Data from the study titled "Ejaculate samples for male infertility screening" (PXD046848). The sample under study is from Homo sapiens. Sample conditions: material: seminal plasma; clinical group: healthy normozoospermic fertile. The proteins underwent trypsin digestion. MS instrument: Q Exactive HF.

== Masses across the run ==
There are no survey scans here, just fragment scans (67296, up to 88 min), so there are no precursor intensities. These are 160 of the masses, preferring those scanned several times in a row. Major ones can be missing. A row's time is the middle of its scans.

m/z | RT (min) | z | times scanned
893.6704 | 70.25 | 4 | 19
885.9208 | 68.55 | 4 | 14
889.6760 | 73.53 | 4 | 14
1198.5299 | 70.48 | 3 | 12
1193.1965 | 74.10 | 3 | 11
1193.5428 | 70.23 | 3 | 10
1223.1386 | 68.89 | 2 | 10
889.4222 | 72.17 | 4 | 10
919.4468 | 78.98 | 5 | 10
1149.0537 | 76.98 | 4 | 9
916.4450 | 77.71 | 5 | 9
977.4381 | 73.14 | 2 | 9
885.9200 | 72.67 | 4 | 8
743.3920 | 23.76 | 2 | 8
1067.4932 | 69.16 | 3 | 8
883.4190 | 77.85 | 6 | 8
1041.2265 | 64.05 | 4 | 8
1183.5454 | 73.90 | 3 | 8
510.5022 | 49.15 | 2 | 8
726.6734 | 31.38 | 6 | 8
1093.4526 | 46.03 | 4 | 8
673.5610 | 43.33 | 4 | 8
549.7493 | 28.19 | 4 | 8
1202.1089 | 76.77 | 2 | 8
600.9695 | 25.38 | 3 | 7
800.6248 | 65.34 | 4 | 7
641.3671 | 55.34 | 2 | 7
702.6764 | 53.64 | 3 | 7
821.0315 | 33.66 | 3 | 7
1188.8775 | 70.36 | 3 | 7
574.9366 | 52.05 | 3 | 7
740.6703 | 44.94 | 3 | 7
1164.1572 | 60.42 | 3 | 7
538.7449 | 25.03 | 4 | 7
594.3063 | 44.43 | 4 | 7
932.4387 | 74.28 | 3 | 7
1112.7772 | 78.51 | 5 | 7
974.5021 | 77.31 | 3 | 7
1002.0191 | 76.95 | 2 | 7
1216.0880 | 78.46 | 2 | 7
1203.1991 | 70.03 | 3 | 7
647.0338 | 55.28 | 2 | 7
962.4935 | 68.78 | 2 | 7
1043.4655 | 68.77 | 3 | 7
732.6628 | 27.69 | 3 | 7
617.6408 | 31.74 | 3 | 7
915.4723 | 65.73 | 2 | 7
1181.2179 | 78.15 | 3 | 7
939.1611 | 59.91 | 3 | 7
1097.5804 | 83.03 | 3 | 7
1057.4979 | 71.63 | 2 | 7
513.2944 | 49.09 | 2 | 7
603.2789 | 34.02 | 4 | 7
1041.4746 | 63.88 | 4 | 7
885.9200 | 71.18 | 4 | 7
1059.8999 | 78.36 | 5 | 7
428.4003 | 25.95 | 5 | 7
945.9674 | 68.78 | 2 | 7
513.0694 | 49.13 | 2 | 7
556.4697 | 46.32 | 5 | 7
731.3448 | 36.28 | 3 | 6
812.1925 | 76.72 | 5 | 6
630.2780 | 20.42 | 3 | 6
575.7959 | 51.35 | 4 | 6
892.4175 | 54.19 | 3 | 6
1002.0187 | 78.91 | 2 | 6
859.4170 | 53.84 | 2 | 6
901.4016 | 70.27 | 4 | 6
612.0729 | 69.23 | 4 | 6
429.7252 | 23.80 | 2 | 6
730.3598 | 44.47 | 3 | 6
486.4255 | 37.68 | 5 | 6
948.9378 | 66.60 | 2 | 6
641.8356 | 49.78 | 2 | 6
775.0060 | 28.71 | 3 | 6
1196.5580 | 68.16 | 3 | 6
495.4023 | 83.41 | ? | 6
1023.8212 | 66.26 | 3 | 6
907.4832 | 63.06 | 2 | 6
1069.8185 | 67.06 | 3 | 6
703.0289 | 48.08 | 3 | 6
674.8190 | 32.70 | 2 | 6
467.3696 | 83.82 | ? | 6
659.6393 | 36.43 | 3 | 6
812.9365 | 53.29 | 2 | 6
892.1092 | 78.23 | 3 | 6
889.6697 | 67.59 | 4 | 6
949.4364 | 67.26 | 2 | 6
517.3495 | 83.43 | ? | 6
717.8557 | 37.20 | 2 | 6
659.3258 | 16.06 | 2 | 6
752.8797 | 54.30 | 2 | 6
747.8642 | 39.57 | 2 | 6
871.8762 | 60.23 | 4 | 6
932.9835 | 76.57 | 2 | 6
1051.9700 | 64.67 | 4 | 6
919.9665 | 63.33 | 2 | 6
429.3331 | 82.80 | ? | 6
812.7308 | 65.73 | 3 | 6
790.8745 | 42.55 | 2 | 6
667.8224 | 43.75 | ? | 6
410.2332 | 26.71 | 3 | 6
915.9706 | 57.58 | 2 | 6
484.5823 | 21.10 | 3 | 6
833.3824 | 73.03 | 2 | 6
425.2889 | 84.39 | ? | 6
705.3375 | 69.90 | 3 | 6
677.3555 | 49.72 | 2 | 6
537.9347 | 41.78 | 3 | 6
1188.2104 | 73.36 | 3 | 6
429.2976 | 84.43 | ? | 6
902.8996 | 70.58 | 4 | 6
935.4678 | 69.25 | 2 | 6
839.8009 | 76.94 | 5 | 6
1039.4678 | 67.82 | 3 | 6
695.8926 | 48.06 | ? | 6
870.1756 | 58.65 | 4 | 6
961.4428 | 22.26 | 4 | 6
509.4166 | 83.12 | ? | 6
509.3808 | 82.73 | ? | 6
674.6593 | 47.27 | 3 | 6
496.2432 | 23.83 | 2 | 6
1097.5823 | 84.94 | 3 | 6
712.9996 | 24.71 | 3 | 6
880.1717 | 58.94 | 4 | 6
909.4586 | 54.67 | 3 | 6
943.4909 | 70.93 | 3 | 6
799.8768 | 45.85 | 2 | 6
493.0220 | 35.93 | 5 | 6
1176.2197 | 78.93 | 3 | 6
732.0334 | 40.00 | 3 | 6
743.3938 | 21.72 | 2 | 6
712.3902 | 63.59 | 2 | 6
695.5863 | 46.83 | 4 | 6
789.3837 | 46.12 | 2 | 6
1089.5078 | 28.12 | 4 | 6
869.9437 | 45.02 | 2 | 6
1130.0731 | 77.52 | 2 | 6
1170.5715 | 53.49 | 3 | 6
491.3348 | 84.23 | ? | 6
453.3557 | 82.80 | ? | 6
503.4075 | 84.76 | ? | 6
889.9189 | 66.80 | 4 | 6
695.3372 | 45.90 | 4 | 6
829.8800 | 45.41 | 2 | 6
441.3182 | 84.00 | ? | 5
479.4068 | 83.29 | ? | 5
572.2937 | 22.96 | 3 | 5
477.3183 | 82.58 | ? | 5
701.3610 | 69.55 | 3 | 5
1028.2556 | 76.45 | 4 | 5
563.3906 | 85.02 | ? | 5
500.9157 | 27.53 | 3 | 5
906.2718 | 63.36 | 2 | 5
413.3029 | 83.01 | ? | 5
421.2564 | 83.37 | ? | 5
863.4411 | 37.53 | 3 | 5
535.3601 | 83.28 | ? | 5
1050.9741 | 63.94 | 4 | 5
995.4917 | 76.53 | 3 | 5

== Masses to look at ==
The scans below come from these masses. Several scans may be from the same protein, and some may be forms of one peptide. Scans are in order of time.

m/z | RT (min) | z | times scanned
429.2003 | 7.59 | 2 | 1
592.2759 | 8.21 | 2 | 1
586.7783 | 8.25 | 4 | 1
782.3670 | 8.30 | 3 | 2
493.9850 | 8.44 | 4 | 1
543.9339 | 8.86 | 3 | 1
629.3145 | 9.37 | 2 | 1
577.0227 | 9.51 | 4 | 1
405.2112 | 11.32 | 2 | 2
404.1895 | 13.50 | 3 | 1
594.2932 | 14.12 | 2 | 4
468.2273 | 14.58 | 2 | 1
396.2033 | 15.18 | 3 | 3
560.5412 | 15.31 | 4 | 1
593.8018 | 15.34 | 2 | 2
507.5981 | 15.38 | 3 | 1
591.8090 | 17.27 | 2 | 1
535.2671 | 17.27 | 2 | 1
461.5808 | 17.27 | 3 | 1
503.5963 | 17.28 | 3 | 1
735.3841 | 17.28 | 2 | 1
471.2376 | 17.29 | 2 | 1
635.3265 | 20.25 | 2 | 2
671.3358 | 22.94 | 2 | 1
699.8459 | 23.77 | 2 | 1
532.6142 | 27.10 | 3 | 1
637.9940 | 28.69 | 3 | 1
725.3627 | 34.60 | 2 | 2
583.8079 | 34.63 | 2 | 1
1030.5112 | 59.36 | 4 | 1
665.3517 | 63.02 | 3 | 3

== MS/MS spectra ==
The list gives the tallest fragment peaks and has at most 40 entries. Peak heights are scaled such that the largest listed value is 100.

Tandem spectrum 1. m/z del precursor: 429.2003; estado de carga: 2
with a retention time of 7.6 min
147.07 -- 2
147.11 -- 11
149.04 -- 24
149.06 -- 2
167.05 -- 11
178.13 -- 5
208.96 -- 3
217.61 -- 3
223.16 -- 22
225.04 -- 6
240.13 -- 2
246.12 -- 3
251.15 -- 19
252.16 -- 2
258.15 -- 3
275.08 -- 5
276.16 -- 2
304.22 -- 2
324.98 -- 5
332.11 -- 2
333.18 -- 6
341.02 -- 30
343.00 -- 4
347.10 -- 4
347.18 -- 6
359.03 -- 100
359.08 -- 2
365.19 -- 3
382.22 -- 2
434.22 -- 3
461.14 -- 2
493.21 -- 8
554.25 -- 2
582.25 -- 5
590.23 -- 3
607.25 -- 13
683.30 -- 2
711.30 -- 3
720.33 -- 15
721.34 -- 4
Peptide call: HLNC(cam)GEK (near certain, 99%)
From: Semenogelin-2 (SEMG2, Q02383)
Fragment matches:
147.11,y1
223.16,a2
251.15,b2
258.15,y2-H2O
276.16,y2
332.11,int NC(cam)G
333.18,y3
347.10,int C(cam)GE
347.18,b3-H2O
365.19,b3
461.14,int NC(cam)GE
493.21,y4
554.25,a5
582.25,b5
590.23,y5-NH3
607.25,y5
720.33,y6

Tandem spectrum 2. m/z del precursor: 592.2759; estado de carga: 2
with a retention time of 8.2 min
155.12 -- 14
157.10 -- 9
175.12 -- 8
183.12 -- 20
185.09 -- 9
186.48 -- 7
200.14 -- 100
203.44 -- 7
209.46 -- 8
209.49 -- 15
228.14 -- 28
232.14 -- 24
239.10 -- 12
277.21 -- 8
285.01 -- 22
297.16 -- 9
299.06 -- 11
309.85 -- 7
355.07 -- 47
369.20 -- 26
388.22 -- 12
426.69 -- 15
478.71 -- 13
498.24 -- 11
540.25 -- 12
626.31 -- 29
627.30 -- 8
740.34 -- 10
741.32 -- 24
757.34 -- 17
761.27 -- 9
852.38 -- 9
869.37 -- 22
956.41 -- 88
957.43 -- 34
Peptide call: NLSQDQEHGR (near certain, 99%)
From: Semenogelin-2 (SEMG2, Q02383)
Fragment matches:
175.12,y1
200.14,a2
228.14,b2
232.14,y2
297.16,b3-H2O
369.20,y3
426.69,y7-NH3²⁺
478.71,y8²⁺
498.24,y4
540.25,b5-H2O
626.31,y5
741.32,y6
852.38,y7-NH3
869.37,y7
956.41,y8

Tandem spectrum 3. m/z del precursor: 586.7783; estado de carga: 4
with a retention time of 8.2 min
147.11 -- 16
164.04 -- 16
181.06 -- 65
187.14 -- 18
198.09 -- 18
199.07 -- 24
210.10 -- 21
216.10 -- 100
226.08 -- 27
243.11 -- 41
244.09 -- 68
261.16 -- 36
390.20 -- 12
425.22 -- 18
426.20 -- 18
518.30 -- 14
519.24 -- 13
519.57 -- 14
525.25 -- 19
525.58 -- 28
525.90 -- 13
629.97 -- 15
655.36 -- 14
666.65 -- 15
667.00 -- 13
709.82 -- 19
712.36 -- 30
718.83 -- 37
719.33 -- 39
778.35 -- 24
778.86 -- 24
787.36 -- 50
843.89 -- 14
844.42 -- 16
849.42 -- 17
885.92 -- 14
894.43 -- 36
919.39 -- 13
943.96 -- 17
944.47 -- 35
Peptide call: SQNQVTIHSQDQEHGHKENK (near certain, 99%)
From: Semenogelin-2 (SEMG2, Q02383)
Fragment matches:
147.11,y1
198.09,b2-H2O
199.07,b2-NH3
216.10,b2
243.11,int QN
244.09,int QD
261.16,y2
390.20,y3
425.22,y7²⁺
518.30,y4
525.25,y13³⁺
525.58,y13³⁺ iso1
655.36,y5
709.82,y12-H2O²⁺
712.36,y6
718.83,y12²⁺
719.33,y12²⁺ iso1
778.35,y13-H2O²⁺
787.36,y13²⁺
843.89,y14²⁺
849.42,y7
885.92,y15-NH3²⁺
894.43,y15²⁺
943.96,y16²⁺
944.47,y16²⁺ iso1

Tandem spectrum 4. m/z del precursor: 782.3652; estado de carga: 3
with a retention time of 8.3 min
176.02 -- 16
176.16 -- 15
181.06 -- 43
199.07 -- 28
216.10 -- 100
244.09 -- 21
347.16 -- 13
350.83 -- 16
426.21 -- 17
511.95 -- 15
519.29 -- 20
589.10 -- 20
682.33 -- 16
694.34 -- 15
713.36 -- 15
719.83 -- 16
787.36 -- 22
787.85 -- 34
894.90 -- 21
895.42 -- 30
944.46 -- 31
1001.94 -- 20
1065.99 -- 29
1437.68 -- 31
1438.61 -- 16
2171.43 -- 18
Relative to scan 3, the neutral mass is about 0.99 Da heavier. The peaks in common include that scan's b2. Moved by the same mass, divided by the ion's charge: that scan's y6 to 713.36, y13²⁺ to 787.85, y15²⁺ to 894.90, y16²⁺ to 944.46.
Peptide call: SQNQVTIHSQDQEHGHKEN(deam)K (likely, 70%)
From: Semenogelin-2 (SEMG2, Q02383), if the peptide is right
Fragment matches:
199.07,b2-NH3
216.10,b2
713.36,y6
787.85,y13²⁺
894.90,y15²⁺
944.46,y16²⁺

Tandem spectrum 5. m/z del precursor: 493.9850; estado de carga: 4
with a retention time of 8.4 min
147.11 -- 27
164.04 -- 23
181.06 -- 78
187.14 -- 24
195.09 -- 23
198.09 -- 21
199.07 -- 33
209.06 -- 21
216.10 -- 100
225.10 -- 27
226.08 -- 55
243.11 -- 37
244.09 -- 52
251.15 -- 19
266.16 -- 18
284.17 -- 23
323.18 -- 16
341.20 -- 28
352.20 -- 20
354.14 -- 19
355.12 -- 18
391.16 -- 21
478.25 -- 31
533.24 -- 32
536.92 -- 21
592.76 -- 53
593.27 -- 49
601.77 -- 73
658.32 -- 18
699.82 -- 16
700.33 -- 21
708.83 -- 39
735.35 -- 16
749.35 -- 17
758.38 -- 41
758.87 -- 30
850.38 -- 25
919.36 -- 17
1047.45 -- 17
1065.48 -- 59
Relative to scan 3, the neutral mass is about 371.17 Da lighter. The peaks in common include scan 3's b2 and y1. Moved by the same mass, divided by the ion's charge: that scan's y6 to 341.20 (y3 here), y7 to 478.25 (y4 here), y12²⁺ to 533.24 (y9²⁺ here), y13²⁺ to 601.77 (y10²⁺ here), y15²⁺ to 708.83 (y12²⁺ here).
Peptide call: SQNQVTIHSQDQEHGHK (near certain, 99%)
From: Semenogelin-2 (SEMG2, Q02383)
Fragment matches:
147.11,y1
195.09,int HG
198.09,b2-H2O
199.07,b2-NH3
216.10,b2
225.10,int HS
243.11,int QN
244.09,int QD
251.15,int IH
266.16,y2-H2O
284.17,y2
323.18,y3-H2O
341.20,y3
352.20,int TIH
478.25,y4
533.24,y9²⁺
592.76,y10-H2O²⁺
601.77,y10²⁺
658.32,b6
699.82,y12-H2O²⁺
700.33,y12-NH3²⁺
708.83,y12²⁺
735.35,y6
749.35,y13-H2O²⁺
758.38,y13²⁺
850.38,y7
1047.45,y9-H2O
1065.48,y9

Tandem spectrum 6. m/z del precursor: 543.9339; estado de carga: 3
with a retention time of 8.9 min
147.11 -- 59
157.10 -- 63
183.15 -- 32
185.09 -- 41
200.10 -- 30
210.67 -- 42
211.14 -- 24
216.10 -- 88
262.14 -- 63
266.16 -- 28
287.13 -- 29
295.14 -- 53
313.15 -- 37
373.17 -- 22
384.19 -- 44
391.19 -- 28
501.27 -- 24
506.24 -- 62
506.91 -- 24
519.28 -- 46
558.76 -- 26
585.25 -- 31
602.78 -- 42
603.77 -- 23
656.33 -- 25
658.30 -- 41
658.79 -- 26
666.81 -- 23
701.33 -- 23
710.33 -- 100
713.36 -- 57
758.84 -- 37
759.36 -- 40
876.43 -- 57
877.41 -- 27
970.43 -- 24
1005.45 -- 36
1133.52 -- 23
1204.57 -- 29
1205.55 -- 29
Peptide call: IPSQAQEYGHKEN(deam)K (near certain, 99%)
From: Semenogelin-2 (SEMG2, Q02383)
Fragment matches:
147.11,y1
157.10,int PS-CO
183.15,a2
185.09,int PS
200.10,int QA
211.14,b2
216.10,int SQ
262.14,y2
266.16,int HK
287.13,int SQA
295.14,int PSQ-H2O
313.15,int PSQ
373.17,y3-H2O
384.19,int PSQA
391.19,y3
501.27,y4-H2O
506.24,y13³⁺
519.28,y4
558.76,y9-NH3²⁺
602.78,y10²⁺
656.33,y5
658.30,y11-NH3²⁺
666.81,y11²⁺
701.33,y12-H2O²⁺
710.33,y12²⁺
713.36,y6
758.84,y13²⁺
876.43,y7
1005.45,y8
1133.52,y9
1204.57,y10

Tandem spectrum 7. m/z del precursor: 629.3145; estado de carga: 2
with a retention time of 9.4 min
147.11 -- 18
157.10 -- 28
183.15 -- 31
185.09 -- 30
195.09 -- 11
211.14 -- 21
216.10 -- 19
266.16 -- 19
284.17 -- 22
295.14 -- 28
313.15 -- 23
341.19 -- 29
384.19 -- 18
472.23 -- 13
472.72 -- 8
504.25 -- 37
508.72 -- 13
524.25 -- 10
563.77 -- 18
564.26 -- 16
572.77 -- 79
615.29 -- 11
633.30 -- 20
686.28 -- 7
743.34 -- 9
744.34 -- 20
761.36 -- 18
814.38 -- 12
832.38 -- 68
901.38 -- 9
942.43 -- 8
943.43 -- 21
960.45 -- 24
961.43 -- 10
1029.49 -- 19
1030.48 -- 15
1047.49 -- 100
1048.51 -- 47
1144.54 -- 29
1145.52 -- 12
Against scan 6, the neutral mass is about 372.17 Da lighter. Shared peaks include scan 6's b2 and y1. Shifted by that mass: scan 6's y5 to 284.17 (y2 here), y6 to 341.19 (y3 here), y7 to 504.25 (y4 here), y8 to 633.30 (y5 here), y9 to 761.36 (y6 here).
Peptide call: IPSQAQEYGHK (near certain, 99%)
From: Semenogelin-2 (SEMG2, Q02383)
Fragment matches:
147.11,y1
157.10,int PS-CO
183.15,a2
185.09,int PS
195.09,int GH
211.14,b2
216.10,int SQ
266.16,y2-H2O
284.17,y2
295.14,int PSQ-H2O
313.15,int PSQ
341.19,y3
384.19,int PSQA
504.25,y4
524.25,y9²⁺
563.77,y10-H2O²⁺
564.26,y10-NH3²⁺
572.77,y10²⁺
615.29,y5-H2O
633.30,y5
743.34,y6-H2O
744.34,y6-NH3
761.36,y6
814.38,y7-H2O
832.38,y7
942.43,y8-H2O
943.43,y8-NH3
960.45,y8
1047.49,y9
1144.54,y10

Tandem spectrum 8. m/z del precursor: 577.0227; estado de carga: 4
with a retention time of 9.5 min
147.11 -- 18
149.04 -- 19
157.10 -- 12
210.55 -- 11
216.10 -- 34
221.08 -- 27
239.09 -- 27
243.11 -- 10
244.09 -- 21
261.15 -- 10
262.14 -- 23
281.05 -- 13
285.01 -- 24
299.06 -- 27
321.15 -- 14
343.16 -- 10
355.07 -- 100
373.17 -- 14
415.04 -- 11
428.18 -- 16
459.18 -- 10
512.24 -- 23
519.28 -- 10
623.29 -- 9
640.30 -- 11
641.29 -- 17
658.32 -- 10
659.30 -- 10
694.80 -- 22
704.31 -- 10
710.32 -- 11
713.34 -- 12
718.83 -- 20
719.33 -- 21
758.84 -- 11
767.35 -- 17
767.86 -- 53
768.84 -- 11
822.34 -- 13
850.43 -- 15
Peptide call: SQNQVTIPSQDQEHGHKEN(deam)K (likely, 80%)
From: Semenogelin-2 (SEMG2, Q02383), if the peptide is right
Fragment matches:
147.11,y1
216.10,b2
262.14,y2
373.17,y3-H2O
428.18,int PSQD
459.18,int SQDQ
512.24,y13³⁺
519.28,y4
640.30,b6-H2O
641.29,b6-NH3
658.32,b6
710.32,y12-H2O²⁺
719.33,y12²⁺
758.84,y13-H2O²⁺
767.86,y13²⁺
850.43,y7

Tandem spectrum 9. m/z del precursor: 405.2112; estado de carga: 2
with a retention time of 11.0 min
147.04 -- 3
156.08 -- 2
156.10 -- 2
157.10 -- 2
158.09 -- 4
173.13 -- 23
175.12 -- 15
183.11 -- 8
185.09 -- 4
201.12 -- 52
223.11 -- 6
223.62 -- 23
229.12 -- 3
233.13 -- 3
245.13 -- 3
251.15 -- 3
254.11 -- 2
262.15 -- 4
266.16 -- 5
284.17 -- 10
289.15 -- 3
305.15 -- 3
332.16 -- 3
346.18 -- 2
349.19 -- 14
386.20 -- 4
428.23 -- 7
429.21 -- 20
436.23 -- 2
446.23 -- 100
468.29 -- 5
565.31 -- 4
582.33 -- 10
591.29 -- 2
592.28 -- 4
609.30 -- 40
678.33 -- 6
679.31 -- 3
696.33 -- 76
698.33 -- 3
Peptide call: ISYPSSR (near certain, 99%)
From: Semenogelin-2 (SEMG2, Q02383)
Fragment matches:
157.10,int PS-CO
158.09,y1-NH3
173.13,a2
175.12,y1
183.11,b2-H2O
185.09,int PS
201.12,b2
223.62,y4²⁺
245.13,y2-NH3
262.15,y2
305.15,y5²⁺
332.16,y3-NH3
346.18,b3-H2O
349.19,y3
428.23,y4-H2O
429.21,y4-NH3
446.23,y4
591.29,y5-H2O
609.30,y5
678.33,y6-H2O
696.33,y6

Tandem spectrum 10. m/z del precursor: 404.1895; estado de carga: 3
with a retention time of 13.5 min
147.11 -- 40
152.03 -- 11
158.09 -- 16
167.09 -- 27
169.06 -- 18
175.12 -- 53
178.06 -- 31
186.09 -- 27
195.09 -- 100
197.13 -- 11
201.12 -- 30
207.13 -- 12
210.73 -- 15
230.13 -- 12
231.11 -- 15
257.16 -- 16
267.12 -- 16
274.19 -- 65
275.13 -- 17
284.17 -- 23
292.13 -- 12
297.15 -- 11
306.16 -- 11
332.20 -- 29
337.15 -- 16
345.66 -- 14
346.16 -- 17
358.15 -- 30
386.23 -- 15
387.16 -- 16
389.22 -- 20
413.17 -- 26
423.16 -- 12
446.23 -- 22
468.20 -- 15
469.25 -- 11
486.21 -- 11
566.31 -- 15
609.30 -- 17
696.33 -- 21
Peptide call: GHYQNVVDVR with an aluminium ion in place of three protons (+23.958 Da) (unlocalised) (very likely, 90%)
From: Semenogelin-2 (SEMG2, Q02383)
Fragment matches:
158.09,y1-NH3
167.09,a2
175.12,y1
195.09,b2
257.16,y2-NH3
274.19,y2
297.15,y5-H2O²⁺
306.16,y5²⁺
358.15,b3
413.17,y3
468.20,b4-H2O
486.21,b4

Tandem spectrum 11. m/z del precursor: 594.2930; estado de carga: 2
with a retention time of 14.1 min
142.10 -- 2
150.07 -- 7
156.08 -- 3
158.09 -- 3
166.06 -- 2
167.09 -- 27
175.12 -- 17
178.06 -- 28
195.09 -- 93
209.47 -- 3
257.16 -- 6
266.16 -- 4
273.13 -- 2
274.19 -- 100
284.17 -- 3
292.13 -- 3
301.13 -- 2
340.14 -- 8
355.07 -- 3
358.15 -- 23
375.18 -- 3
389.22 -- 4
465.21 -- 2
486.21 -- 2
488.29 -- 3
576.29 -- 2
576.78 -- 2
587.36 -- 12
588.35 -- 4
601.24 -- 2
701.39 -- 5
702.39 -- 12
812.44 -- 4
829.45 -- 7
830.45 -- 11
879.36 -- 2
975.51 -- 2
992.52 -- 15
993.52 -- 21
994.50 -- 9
Against scan 10, this peptide measures about 22.98 Da lighter. Recurring here: that scan's b2, b3, b4, y1 and y2.
Peptide call: GHYQN(deam)VVDVR (very likely, 95%)
From: Semenogelin-2 (SEMG2, Q02383)
Fragment matches:
158.09,y1-NH3
167.09,a2
175.12,y1
195.09,b2
257.16,y2-NH3
273.13,int HY-CO
274.19,y2
292.13,int YQ
301.13,int HY
340.14,b3-H2O
358.15,b3
389.22,y3
486.21,b4
488.29,y4
587.36,y5
601.24,b5
702.39,y6
812.44,y7-H2O
830.45,y7
993.52,y8

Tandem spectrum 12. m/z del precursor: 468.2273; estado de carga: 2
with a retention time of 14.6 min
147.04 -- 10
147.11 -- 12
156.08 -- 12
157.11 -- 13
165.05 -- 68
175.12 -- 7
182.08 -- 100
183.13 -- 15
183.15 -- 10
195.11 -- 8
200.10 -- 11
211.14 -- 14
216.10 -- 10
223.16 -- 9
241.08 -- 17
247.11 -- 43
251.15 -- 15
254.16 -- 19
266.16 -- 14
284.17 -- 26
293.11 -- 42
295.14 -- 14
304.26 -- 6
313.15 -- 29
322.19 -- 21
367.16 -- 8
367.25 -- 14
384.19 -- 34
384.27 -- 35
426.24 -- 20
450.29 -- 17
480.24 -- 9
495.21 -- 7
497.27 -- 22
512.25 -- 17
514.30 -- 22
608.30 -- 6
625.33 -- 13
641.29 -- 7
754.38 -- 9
Peptide call: IPSQAQEY (near certain, 98%)
From: Semenogelin-2 (SEMG2, Q02383)
Fragment matches:
182.08,y1
183.15,a2
211.14,b2
293.11,y2-H2O
295.14,int PSQ-H2O
313.15,int PSQ
384.19,int PSQA
426.24,b4
480.24,b5-NH3
497.27,b5
512.25,int PSQAQ
608.30,b6-NH3
625.33,b6
641.29,int PSQAQE
754.38,b7

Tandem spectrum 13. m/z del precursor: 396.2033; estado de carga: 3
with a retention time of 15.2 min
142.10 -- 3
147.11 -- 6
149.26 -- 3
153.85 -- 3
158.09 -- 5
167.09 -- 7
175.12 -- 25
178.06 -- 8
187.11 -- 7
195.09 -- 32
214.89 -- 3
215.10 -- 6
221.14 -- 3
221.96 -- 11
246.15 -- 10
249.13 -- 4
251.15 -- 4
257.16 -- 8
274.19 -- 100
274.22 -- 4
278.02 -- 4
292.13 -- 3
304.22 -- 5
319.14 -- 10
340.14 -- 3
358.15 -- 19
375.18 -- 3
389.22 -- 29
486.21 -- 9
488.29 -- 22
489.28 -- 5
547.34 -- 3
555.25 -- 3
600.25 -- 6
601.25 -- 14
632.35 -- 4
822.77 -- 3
Compared with scan 11, this peptide measures about 0.98 Da lighter. Recurring here: that scan's b2, b3, b4, y1, y2, y3 and y4. Shifted by that mass: scan 11's b5 to 600.25.
Peptide call: GHYQNVVDVR (near certain, 99%)
From: Semenogelin-2 (SEMG2, Q02383)
Fragment matches:
158.09,y1-NH3
167.09,a2
175.12,y1
187.11,int VD-CO
195.09,b2
215.10,int VD
257.16,y2-NH3
274.19,y2
292.13,int YQ
340.14,b3-H2O
358.15,b3
389.22,y3
486.21,b4
488.29,y4
600.25,b5

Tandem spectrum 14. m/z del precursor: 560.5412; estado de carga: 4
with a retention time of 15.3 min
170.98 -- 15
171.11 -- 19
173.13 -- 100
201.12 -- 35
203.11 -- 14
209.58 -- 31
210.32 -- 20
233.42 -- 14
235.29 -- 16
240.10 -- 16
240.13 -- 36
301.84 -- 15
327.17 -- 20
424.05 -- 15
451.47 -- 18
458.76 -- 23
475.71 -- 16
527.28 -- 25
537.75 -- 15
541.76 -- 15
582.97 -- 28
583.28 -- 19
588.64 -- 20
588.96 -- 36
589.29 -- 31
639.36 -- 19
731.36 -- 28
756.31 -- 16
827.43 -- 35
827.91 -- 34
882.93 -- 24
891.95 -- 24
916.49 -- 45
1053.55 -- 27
Peptide call: GSISIQTEEQIHGKSQNQVR (toss-up, 60%)
From: Semenogelin-2 (SEMG2, Q02383), if the peptide is right
Fragment matches:
240.13,b3-H2O
527.28,y9²⁺
882.93,y15-NH3²⁺
916.49,y8
1053.55,y9

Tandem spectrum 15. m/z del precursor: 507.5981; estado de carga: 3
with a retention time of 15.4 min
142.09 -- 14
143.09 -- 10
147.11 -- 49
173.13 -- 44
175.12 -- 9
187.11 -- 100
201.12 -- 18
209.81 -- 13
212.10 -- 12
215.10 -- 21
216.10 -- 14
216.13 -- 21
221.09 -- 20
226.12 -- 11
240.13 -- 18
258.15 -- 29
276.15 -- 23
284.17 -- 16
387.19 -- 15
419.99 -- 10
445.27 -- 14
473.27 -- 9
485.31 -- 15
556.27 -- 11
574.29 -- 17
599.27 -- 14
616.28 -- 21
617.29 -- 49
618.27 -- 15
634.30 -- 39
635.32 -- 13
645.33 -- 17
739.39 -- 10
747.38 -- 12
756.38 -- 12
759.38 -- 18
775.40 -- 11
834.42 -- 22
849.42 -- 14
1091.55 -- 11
Peptide call: DVSKGSISIQTEEK (near certain, 99%)
From: Semenogelin-2 (SEMG2, Q02383)
Fragment matches:
147.11,y1
173.13,int SI-CO
187.11,a2
201.12,int SI
215.10,b2
216.13,int SK
258.15,y2-H2O
276.15,y2
387.19,y3-H2O
556.27,b6-H2O
574.29,b6
616.28,y5-H2O
617.29,y5-NH3
634.30,y5
645.33,y12-NH3²⁺
747.38,y6
756.38,b8-H2O
834.42,y7
1091.55,y10

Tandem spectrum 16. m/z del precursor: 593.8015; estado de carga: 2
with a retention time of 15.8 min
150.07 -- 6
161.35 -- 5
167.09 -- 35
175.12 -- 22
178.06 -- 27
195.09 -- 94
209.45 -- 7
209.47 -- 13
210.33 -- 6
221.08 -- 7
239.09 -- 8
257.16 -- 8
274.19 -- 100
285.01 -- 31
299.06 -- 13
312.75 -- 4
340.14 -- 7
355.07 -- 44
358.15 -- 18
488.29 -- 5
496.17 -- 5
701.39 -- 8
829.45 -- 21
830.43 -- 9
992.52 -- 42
The same neutral mass as scan 13, at another charge. The peaks in common include scan 13's b2, b3, y1, y2 and y4.
Peptide call: GHYQNVVDVR (near certain, 99%)
From: Semenogelin-2 (SEMG2, Q02383)
Fragment matches:
167.09,a2
175.12,y1
195.09,b2
257.16,y2-NH3
274.19,y2
340.14,b3-H2O
358.15,b3
488.29,y4
701.39,y6
829.45,y7
992.52,y8

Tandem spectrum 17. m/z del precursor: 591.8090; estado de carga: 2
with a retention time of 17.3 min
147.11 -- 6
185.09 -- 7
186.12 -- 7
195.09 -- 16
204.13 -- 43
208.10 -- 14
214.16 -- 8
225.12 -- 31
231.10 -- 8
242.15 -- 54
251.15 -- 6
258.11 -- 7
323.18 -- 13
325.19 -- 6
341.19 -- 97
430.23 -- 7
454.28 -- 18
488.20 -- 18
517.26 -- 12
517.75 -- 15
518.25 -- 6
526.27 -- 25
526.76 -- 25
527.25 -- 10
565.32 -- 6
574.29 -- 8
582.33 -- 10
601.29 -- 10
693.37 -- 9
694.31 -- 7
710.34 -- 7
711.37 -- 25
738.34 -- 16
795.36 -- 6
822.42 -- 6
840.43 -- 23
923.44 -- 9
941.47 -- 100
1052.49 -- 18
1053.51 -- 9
Peptide call: IQTEEQIHGK (near certain, 99%)
From: Semenogelin-2 (SEMG2, Q02383)
Fragment matches:
147.11,y1
186.12,y2-H2O
195.09,int HG
204.13,y2
214.16,a2
225.12,b2-NH3
231.10,int TE
242.15,b2
251.15,int IH
258.11,int EQ
323.18,y3-H2O
325.19,b3-H2O
341.19,y3
454.28,y4
488.20,int QTEE
526.27,y9-H2O²⁺
526.76,y9-NH3²⁺
565.32,y5-NH3
582.33,y5
601.29,b5
693.37,y6-H2O
711.37,y6
822.42,y7-H2O
840.43,y7
923.44,y8-H2O
941.47,y8
1052.49,y9-NH3

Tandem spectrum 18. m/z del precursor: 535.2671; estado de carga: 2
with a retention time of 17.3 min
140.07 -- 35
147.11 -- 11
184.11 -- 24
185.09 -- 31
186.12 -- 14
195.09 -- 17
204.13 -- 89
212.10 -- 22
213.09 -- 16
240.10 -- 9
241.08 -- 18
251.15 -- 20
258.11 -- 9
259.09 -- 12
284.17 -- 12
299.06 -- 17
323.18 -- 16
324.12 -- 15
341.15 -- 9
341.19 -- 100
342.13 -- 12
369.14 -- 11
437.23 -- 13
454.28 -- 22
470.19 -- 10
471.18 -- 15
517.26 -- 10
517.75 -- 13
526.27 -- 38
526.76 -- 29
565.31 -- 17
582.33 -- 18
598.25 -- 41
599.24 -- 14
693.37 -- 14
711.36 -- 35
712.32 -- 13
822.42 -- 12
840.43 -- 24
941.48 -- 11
Against scan 17, this peptide measures about 113.08 Da lighter. The peaks in common include scan 17's y1, y2, y3, y4, y5, y7 and y8.
Peptide call: QTEEQIHGK (near certain, 99%)
From: Semenogelin-2 (SEMG2, Q02383)
Fragment matches:
147.11,y1
186.12,y2-H2O
195.09,int HG
204.13,y2
212.10,b2-H2O
213.09,b2-NH3
240.10,int EQ-H2O
241.08,int EE-H2O
251.15,int IH
258.11,int EQ
259.09,int EE
323.18,y3-H2O
341.15,b3-H2O
341.19,y3
342.13,b3-NH3
454.28,y4
470.19,b4-H2O
471.18,b4-NH3
526.27,prec-H2O²⁺
526.76,prec-NH3²⁺
565.31,y5-NH3
582.33,y5
598.25,b5-H2O
599.24,b5-NH3
693.37,y6-H2O
712.32,b6-NH3
822.42,y7-H2O
840.43,y7
941.48,y8

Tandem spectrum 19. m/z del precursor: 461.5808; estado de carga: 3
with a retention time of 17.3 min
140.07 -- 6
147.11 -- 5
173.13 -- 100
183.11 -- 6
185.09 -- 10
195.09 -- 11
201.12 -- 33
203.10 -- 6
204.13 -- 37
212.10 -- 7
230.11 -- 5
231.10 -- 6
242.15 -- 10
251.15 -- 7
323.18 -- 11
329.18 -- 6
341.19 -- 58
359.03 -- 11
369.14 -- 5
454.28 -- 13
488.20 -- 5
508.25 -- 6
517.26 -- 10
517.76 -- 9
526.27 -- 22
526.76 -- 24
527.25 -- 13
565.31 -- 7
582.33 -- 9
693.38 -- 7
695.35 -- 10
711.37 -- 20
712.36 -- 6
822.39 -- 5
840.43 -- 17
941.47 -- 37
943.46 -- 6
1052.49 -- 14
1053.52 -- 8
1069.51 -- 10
Against scan 17, this peptide measures about 200.12 Da heavier. The peaks in common include scan 17's y1, y2, y3, y4, y5, y6, y7 and y8.
Peptide call: ISIQTEEQIHGK (near certain, 99%)
From: Semenogelin-2 (SEMG2, Q02383)
Fragment matches:
147.11,y1
173.13,a2
183.11,b2-H2O
195.09,int HG
201.12,b2
203.10,int TE-CO
204.13,y2
212.10,int QT-H2O
230.11,int QT
231.10,int TE
242.15,int IQ
251.15,int IH
323.18,y3-H2O
329.18,int SIQ
341.19,y3
454.28,y4
508.25,int EQIH
526.27,y9-H2O²⁺
526.76,y9-NH3²⁺
565.31,y5-NH3
582.33,y5
693.38,y6-H2O
711.37,y6
840.43,y7
941.47,y8
1052.49,y9-NH3
1069.51,y9

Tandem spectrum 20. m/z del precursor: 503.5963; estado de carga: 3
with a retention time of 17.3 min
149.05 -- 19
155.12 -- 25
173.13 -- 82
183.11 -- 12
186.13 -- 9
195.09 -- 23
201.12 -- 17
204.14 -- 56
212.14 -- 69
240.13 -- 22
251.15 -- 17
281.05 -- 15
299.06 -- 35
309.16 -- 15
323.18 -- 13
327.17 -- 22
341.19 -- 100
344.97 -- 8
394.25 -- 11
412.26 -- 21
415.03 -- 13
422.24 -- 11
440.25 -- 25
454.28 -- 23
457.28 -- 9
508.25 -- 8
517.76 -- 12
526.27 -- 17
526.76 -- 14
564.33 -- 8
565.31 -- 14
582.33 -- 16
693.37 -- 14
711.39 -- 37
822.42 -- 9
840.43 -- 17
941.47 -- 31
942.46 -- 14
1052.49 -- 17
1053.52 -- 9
Peptide call: no peptide assigned

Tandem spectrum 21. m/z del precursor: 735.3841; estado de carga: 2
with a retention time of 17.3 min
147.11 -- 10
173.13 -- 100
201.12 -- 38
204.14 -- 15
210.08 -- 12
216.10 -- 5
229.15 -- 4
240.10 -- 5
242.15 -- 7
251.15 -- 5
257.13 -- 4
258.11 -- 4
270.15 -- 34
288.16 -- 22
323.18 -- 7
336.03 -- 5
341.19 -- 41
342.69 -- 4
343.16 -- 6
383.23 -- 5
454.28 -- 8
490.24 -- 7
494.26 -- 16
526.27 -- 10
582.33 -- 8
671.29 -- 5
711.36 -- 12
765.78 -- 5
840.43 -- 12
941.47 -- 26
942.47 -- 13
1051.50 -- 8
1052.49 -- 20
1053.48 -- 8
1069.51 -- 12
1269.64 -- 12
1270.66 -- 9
Against scan 19, the neutral mass is about 87.03 Da heavier. The peaks in common include scan 19's y1, y2, y3, y4, y5, y7, y8 and y9. Shifted by that mass: scan 19's b2 to 288.16 (b3 here).
Peptide call: SISIQTEEQIHGK (near certain, 99%)
From: Semenogelin-2 (SEMG2, Q02383)
Fragment matches:
147.11,y1
173.13,a2
201.12,b2
204.14,y2
240.10,int EQ-H2O
242.15,int IQ
251.15,int IH
258.11,int EQ
270.15,b3-H2O
288.16,b3
323.18,y3-H2O
341.19,y3
383.23,b4-H2O
454.28,y4
526.27,y9-H2O²⁺
582.33,y5
840.43,y7
941.47,y8
1051.50,y9-H2O
1052.49,y9-NH3
1069.51,y9
1269.64,y11

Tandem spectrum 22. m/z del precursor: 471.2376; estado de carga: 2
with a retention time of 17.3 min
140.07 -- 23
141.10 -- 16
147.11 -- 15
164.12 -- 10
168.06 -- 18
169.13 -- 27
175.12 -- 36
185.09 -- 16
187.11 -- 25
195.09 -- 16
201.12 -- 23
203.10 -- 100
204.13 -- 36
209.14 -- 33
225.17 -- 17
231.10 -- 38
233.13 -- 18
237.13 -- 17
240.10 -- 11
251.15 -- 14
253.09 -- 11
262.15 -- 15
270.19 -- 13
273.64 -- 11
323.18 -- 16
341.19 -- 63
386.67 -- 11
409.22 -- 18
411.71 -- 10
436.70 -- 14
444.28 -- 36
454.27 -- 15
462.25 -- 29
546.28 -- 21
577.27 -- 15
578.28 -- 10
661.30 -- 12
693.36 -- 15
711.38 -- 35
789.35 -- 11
Relative to scan 18, the neutral mass is about 128.06 Da lighter. Recurring here: scan 18's y1, y2 and y3. Shifted by that mass: scan 18's y5 to 454.27 (y4 here).
Peptide call: TEEQIHGK (near certain, 98%)
From: Semenogelin-2 (SEMG2, Q02383)
Fragment matches:
147.11,y1
187.11,y2-NH3
203.10,a2
204.13,y2
231.10,b2
323.18,y3-H2O
341.19,y3
411.71,y7-H2O²⁺
454.27,y4
693.36,y6-H2O
711.38,y6

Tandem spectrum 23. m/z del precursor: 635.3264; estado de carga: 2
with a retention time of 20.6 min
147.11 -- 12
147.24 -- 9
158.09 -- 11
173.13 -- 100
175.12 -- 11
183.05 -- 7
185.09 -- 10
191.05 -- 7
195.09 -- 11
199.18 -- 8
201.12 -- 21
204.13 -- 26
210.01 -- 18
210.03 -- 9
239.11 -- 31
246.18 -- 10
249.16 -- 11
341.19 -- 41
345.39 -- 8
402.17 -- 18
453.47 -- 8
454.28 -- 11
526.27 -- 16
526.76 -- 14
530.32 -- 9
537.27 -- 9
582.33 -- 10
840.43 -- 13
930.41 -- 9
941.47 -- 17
Compared with scan 17, the neutral mass is about 87.03 Da heavier. The peaks in common include scan 17's y1, y2, y3, y4, y5, y7 and y8.
Peptide call: SIQTEEQIHGK (near certain, 99%)
From: Semenogelin-2 (SEMG2, Q02383)
Fragment matches:
147.11,y1
173.13,a2
195.09,int HG
201.12,b2
204.13,y2
341.19,y3
454.28,y4
526.27,y9-H2O²⁺
526.76,y9-NH3²⁺
582.33,y5
840.43,y7
941.47,y8

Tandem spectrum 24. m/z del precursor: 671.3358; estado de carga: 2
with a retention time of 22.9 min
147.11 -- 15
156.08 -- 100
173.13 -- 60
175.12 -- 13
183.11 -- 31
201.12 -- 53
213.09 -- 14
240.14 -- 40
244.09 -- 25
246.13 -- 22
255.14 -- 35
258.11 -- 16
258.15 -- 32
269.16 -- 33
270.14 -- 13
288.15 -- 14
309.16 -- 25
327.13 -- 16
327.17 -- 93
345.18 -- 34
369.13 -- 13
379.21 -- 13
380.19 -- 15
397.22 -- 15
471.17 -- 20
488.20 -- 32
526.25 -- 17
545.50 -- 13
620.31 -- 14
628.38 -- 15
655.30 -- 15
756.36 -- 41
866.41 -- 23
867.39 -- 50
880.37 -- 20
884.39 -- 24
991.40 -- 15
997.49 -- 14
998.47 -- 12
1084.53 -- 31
Peptide call: GSISIQTEEQIH (near certain, 99%)
From: Semenogelin-2 (SEMG2, Q02383)
Fragment matches:
156.08,y1
173.13,int SI-CO
183.11,int SI-H2O
201.12,int SI
240.14,b3-H2O
258.11,int EQ
258.15,b3
269.16,y2
270.14,int SIS-H2O
288.15,int SIS
327.17,b4-H2O
345.18,b4
379.21,y3-H2O
380.19,y3-NH3
397.22,y3
526.25,y4
655.30,y5
756.36,y6
866.41,y7-H2O
867.39,y7-NH3
884.39,y7
997.49,y8
1084.53,y9

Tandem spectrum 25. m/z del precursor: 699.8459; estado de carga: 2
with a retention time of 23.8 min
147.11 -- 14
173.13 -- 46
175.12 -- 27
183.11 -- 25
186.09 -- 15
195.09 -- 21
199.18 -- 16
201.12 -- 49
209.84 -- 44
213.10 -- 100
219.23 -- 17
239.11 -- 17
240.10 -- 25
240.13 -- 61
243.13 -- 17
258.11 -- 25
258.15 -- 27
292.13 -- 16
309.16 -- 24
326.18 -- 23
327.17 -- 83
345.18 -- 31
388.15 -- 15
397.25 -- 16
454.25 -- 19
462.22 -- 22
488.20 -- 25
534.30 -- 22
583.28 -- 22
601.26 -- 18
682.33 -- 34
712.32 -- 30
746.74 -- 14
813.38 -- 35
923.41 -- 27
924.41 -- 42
Compared with scan 24, the neutral mass is about 57.02 Da heavier. Shared peaks include that scan's b3 and b4. Moved by the same mass: scan 24's y1 to 213.10 (y2 here), y2 to 326.18 (y3 here), y3 to 454.25 (y4 here), y4 to 583.28 (y5 here), y5 to 712.32 (y6 here).
Peptide call: GSISIQTEEQIHG (near certain, 99%)
From: Semenogelin-2 (SEMG2, Q02383)
Fragment matches:
173.13,int SI-CO
183.11,int SI-H2O
195.09,y2-H2O
201.12,int SI
213.10,y2
240.10,int EQ-H2O
240.13,b3-H2O
258.11,int EQ
258.15,b3
326.18,y3
327.17,b4-H2O
345.18,b4
454.25,y4
462.22,y8-H2O²⁺
488.20,int QTEE
583.28,y5
712.32,y6
813.38,y7
923.41,y8-H2O
924.41,y8-NH3

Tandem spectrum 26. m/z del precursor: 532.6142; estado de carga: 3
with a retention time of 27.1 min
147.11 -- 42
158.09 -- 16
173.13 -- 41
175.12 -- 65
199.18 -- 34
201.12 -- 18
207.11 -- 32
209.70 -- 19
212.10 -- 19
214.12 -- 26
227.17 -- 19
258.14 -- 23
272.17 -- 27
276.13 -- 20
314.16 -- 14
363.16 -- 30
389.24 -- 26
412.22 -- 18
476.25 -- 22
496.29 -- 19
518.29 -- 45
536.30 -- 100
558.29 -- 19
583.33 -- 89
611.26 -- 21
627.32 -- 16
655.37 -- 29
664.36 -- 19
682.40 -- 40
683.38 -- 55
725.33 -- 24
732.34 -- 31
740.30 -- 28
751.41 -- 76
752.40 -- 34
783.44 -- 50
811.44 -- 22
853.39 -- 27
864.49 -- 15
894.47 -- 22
Peptide call: KDVSQSSISFQIEK (near certain, 99%)
From: Semenogelin-2 (SEMG2, Q02383)
Fragment matches:
147.11,y1
258.14,y2-H2O
314.16,b6-H2O²⁺
363.16,int SFQ
389.24,y3
412.22,b4-H2O
476.25,int ISFQ
558.29,b5
627.32,y11²⁺
664.36,y5
732.34,b7
751.41,y6
864.49,y7

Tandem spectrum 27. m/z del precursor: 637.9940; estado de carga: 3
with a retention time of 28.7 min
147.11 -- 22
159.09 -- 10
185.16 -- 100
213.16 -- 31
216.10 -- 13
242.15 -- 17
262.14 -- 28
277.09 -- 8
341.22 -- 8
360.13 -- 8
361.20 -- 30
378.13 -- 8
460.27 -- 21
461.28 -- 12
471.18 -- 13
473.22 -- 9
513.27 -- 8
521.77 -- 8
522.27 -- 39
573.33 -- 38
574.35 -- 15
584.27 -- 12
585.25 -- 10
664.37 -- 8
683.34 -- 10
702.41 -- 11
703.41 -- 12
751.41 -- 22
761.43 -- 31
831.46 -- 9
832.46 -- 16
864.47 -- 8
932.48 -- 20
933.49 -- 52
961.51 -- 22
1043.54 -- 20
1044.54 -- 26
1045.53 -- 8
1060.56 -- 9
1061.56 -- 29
Compared with scan 26, the neutral mass is about 316.14 Da heavier. Recurring here: that scan's y1, y5, y6 and y7.
Peptide call: STQKDVSQSSISFQIEK (very likely, 85%)
From: Semenogelin-2 (SEMG2, Q02383)
Fragment matches:
147.11,y1
664.37,y5
751.41,y6
864.47,y7
933.49,y8-H2O

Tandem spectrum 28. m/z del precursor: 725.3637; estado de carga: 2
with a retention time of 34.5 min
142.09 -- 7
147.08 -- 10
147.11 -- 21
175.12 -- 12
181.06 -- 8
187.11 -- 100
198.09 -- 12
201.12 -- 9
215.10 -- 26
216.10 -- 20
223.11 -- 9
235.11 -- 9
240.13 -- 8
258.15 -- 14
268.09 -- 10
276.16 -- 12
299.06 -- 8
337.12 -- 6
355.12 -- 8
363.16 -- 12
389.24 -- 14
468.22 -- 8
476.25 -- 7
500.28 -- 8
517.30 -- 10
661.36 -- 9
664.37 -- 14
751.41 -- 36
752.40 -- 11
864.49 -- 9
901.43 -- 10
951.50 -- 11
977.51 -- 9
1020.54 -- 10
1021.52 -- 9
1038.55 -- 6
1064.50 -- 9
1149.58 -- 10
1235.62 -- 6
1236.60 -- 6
Compared with scan 26, the neutral mass is about 146.11 Da lighter. Shared peaks include that scan's y1, y3, y5, y6 and y7.
Peptide call: DVS(-h2o)QSSISFQIEK (very likely, 85%)
From: Semenogelin-2 (SEMG2, Q02383)
Fragment matches:
147.11,y1
187.11,a2
198.09,int S(-h2o)Q
201.12,int SI
215.10,b2
216.10,int QS
235.11,int SF
258.15,y2-H2O
276.16,y2
389.24,y3
500.28,y4-NH3
517.30,y4
664.37,y5
751.41,y6
864.49,y7
951.50,y8
1020.54,y9-H2O
1021.52,y9-NH3
1038.55,y9
1149.58,y10-NH3
1235.62,y11

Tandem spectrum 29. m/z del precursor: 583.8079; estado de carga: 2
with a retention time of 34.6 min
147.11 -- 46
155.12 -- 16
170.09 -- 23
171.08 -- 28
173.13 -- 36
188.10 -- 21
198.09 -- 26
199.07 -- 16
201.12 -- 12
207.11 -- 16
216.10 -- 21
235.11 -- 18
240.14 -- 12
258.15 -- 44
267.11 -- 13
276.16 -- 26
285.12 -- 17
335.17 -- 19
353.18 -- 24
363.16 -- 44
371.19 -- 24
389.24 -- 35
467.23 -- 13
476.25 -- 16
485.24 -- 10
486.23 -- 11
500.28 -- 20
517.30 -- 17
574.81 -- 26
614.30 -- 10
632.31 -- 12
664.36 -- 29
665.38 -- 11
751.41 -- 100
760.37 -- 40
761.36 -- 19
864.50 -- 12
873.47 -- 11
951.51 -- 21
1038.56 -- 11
Relative to scan 26, the neutral mass is about 429.22 Da lighter. Shared peaks include scan 26's y1, y3, y5, y6 and y7.
Peptide call: QSSISFQIEK (near certain, 99%)
From: Semenogelin-2 (SEMG2, Q02383)
Fragment matches:
147.11,y1
173.13,int SI-CO
188.10,a2
198.09,b2-H2O
199.07,b2-NH3
201.12,int SI
207.11,int SF-CO
216.10,b2
235.11,int SF
258.15,y2-H2O
285.12,b3-H2O
353.18,int QIE-H2O
363.16,int SFQ
371.19,int QIE
389.24,y3
476.25,int ISFQ
485.24,b5-H2O
486.23,b5-NH3
500.28,y4-NH3
517.30,y4
574.81,prec-H2O²⁺
632.31,b6-H2O
664.36,y5
751.41,y6
760.37,b7-H2O
864.50,y7
951.51,y8
1038.56,y9

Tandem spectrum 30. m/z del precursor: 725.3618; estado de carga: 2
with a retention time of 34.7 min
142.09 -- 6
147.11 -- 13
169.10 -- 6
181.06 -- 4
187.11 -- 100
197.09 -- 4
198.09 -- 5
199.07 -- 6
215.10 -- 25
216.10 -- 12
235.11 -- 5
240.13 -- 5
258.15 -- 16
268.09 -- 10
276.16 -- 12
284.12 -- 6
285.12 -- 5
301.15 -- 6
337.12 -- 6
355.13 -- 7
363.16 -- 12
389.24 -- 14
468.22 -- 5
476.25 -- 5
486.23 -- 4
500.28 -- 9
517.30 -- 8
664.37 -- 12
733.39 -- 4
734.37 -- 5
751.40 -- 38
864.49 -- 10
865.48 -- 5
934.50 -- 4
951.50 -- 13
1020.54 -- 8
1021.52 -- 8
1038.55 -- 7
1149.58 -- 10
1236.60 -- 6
Same precursor as scan 28 and at about the same time. The peaks in common include that scan's y1, y3, y4, y5, y6, y7, y8 and y9.
Peptide call: DVS(-h2o)QSSISFQIEK (likely, 70%); else D(-h2o)VSQSSISFQIEK (long shot, 15%)
From: Semenogelin-2 (SEMG2, Q02383)
Fragment matches, assuming the first:
147.11,y1
169.10,int VS(-h2o)
187.11,a2
197.09,b2-H2O
198.09,int S(-h2o)Q
215.10,b2
216.10,int QS
235.11,int SF
258.15,y2-H2O
284.12,b3
285.12,int S(-h2o)QS
389.24,y3
500.28,y4-NH3
517.30,y4
664.37,y5
733.39,y6-H2O
734.37,y6-NH3
751.40,y6
864.49,y7
934.50,y8-NH3
951.50,y8
1020.54,y9-H2O
1021.52,y9-NH3
1038.55,y9
1149.58,y10-NH3

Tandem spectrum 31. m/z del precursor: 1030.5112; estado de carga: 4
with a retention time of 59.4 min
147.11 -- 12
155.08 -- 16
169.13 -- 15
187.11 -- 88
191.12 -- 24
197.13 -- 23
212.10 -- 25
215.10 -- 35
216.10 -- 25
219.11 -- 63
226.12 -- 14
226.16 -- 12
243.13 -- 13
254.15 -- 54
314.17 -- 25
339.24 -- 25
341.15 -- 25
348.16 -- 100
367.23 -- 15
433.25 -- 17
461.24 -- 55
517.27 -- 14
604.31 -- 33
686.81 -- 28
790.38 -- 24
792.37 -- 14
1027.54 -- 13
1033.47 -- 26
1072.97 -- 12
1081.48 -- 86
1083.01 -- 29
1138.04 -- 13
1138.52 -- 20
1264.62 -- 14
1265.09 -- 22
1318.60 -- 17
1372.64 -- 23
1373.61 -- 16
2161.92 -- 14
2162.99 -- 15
Peptide call: DVSQSSISFQIEKLVEGKSQIQTPNPNQDQWSGQNAK at M+3 (long shot, 30%); else DVSQ(deam)SSISFQIEKLVEGKSQIQTPNPNQDQWSGQNAK at M+2 (long shot, 5%); else DVSQSSISFQIEKLVEGKSQIQ(deam)TPNPNQDQWSGQNAK at M+2 (long shot, 5%); else DVSQSSISFQ(deam)IEKLVEGKSQIQTPNPNQDQWSGQNAK at M+2 (long shot, 5%)
From: Semenogelin-2 (SEMG2, Q02383), if the peptide is right
Fragment matches, assuming the first:
147.11,y1
187.11,a2
215.10,b2
517.27,y5
604.31,y6
686.81,y12²⁺
790.38,y7
792.37,y14²⁺
1033.47,y9
1372.64,y12

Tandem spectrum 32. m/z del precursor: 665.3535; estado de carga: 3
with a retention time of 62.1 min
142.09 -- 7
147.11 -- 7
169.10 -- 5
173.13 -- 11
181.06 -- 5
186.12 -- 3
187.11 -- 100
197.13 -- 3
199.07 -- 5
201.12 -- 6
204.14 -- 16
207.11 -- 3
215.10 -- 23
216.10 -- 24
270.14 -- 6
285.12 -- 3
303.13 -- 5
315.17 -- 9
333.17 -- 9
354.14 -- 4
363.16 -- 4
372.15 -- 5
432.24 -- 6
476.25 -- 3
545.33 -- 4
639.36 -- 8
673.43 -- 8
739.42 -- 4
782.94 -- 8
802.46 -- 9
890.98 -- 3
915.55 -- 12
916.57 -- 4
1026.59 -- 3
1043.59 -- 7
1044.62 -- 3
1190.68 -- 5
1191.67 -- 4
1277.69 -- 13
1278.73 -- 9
Peptide call: DVSQSSISFQIEKLVEGK (near certain, 99%)
From: Semenogelin-2 (SEMG2, Q02383)
Fragment matches:
147.11,y1
173.13,int SI-CO
186.12,y2-H2O
187.11,a2
201.12,int SI
204.14,y2
215.10,b2
216.10,int SQ
285.12,int SQS-H2O
303.13,int SQS
315.17,y3-H2O
333.17,y3
363.16,int SFQ
432.24,y4
476.25,int ISFQ
545.33,y5
639.36,y11²⁺
673.43,y6
739.42,y13²⁺
782.94,y14²⁺
802.46,y7
915.55,y8
1026.59,y9-NH3
1043.59,y9
1190.68,y10
1277.69,y11

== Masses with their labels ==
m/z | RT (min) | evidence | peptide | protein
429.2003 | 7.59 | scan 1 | HLNC(cam)GEK | SEMG2
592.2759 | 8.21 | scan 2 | NLSQDQEHGR | SEMG2
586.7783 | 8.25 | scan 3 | SQNQVTIHSQDQEHGHKENK | SEMG2
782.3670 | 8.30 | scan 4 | SQNQVTIHSQDQEHGHKEN(deam)K (uncertain) | SEMG2, if the peptide is right
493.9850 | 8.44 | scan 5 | SQNQVTIHSQDQEHGHK | SEMG2
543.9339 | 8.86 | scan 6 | IPSQAQEYGHKEN(deam)K | SEMG2
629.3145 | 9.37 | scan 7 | IPSQAQEYGHK | SEMG2
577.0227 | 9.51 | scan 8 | SQNQVTIPSQDQEHGHKEN(deam)K (uncertain) | SEMG2, if the peptide is right
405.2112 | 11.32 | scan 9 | ISYPSSR | SEMG2
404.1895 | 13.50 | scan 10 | GHYQNVVDVR with an aluminium ion in place of three protons (+23.958 Da); the site is not settled | SEMG2
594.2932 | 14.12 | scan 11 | GHYQN(deam)VVDVR | SEMG2
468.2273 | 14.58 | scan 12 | IPSQAQEY | SEMG2
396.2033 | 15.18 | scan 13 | GHYQNVVDVR | SEMG2
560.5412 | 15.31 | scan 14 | GSISIQTEEQIHGKSQNQVR (uncertain) | SEMG2, if the peptide is right
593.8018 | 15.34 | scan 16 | GHYQNVVDVR | SEMG2
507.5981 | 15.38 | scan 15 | DVSKGSISIQTEEK | SEMG2
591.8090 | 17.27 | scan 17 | IQTEEQIHGK | SEMG2
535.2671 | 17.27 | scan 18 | QTEEQIHGK | SEMG2
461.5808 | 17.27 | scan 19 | ISIQTEEQIHGK | SEMG2
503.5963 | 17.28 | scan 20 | unknown | -
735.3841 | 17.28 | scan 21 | SISIQTEEQIHGK | SEMG2
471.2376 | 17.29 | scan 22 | TEEQIHGK | SEMG2
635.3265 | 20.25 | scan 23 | SIQTEEQIHGK | SEMG2
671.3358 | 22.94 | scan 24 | GSISIQTEEQIH | SEMG2
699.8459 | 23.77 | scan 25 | GSISIQTEEQIHG | SEMG2
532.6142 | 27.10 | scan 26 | KDVSQSSISFQIEK | SEMG2
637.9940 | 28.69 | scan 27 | STQKDVSQSSISFQIEK | SEMG2
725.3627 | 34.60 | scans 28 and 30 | DVS(-h2o)QSSISFQIEK | SEMG2
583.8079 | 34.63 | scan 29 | QSSISFQIEK | SEMG2
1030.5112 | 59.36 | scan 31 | DVSQSSISFQIEKLVEGKSQIQTPNPNQDQWSGQNAK at M+3 (only a guess) | SEMG2, if the peptide is right
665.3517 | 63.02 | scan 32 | DVSQSSISFQIEKLVEGK | SEMG2

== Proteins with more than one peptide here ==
- Scans 1, 2, 3, 5, 6, 7, 9, 10, 11, 12, 13, 15, 16, 17, 18, 19, 21, 22, 23, 24, 25, 26, 27, 28, 29, 30 and 32: 23 peptides of Semenogelin-2 (SEMG2, Q02383). These scans cover residues 218-227, 272-281, 286-292, 308-321, 326-345, 357-363, 372-385, 392-405 and 484-505 of its 582 residues. Scans 4, 8, 14 and 31 may belong here too.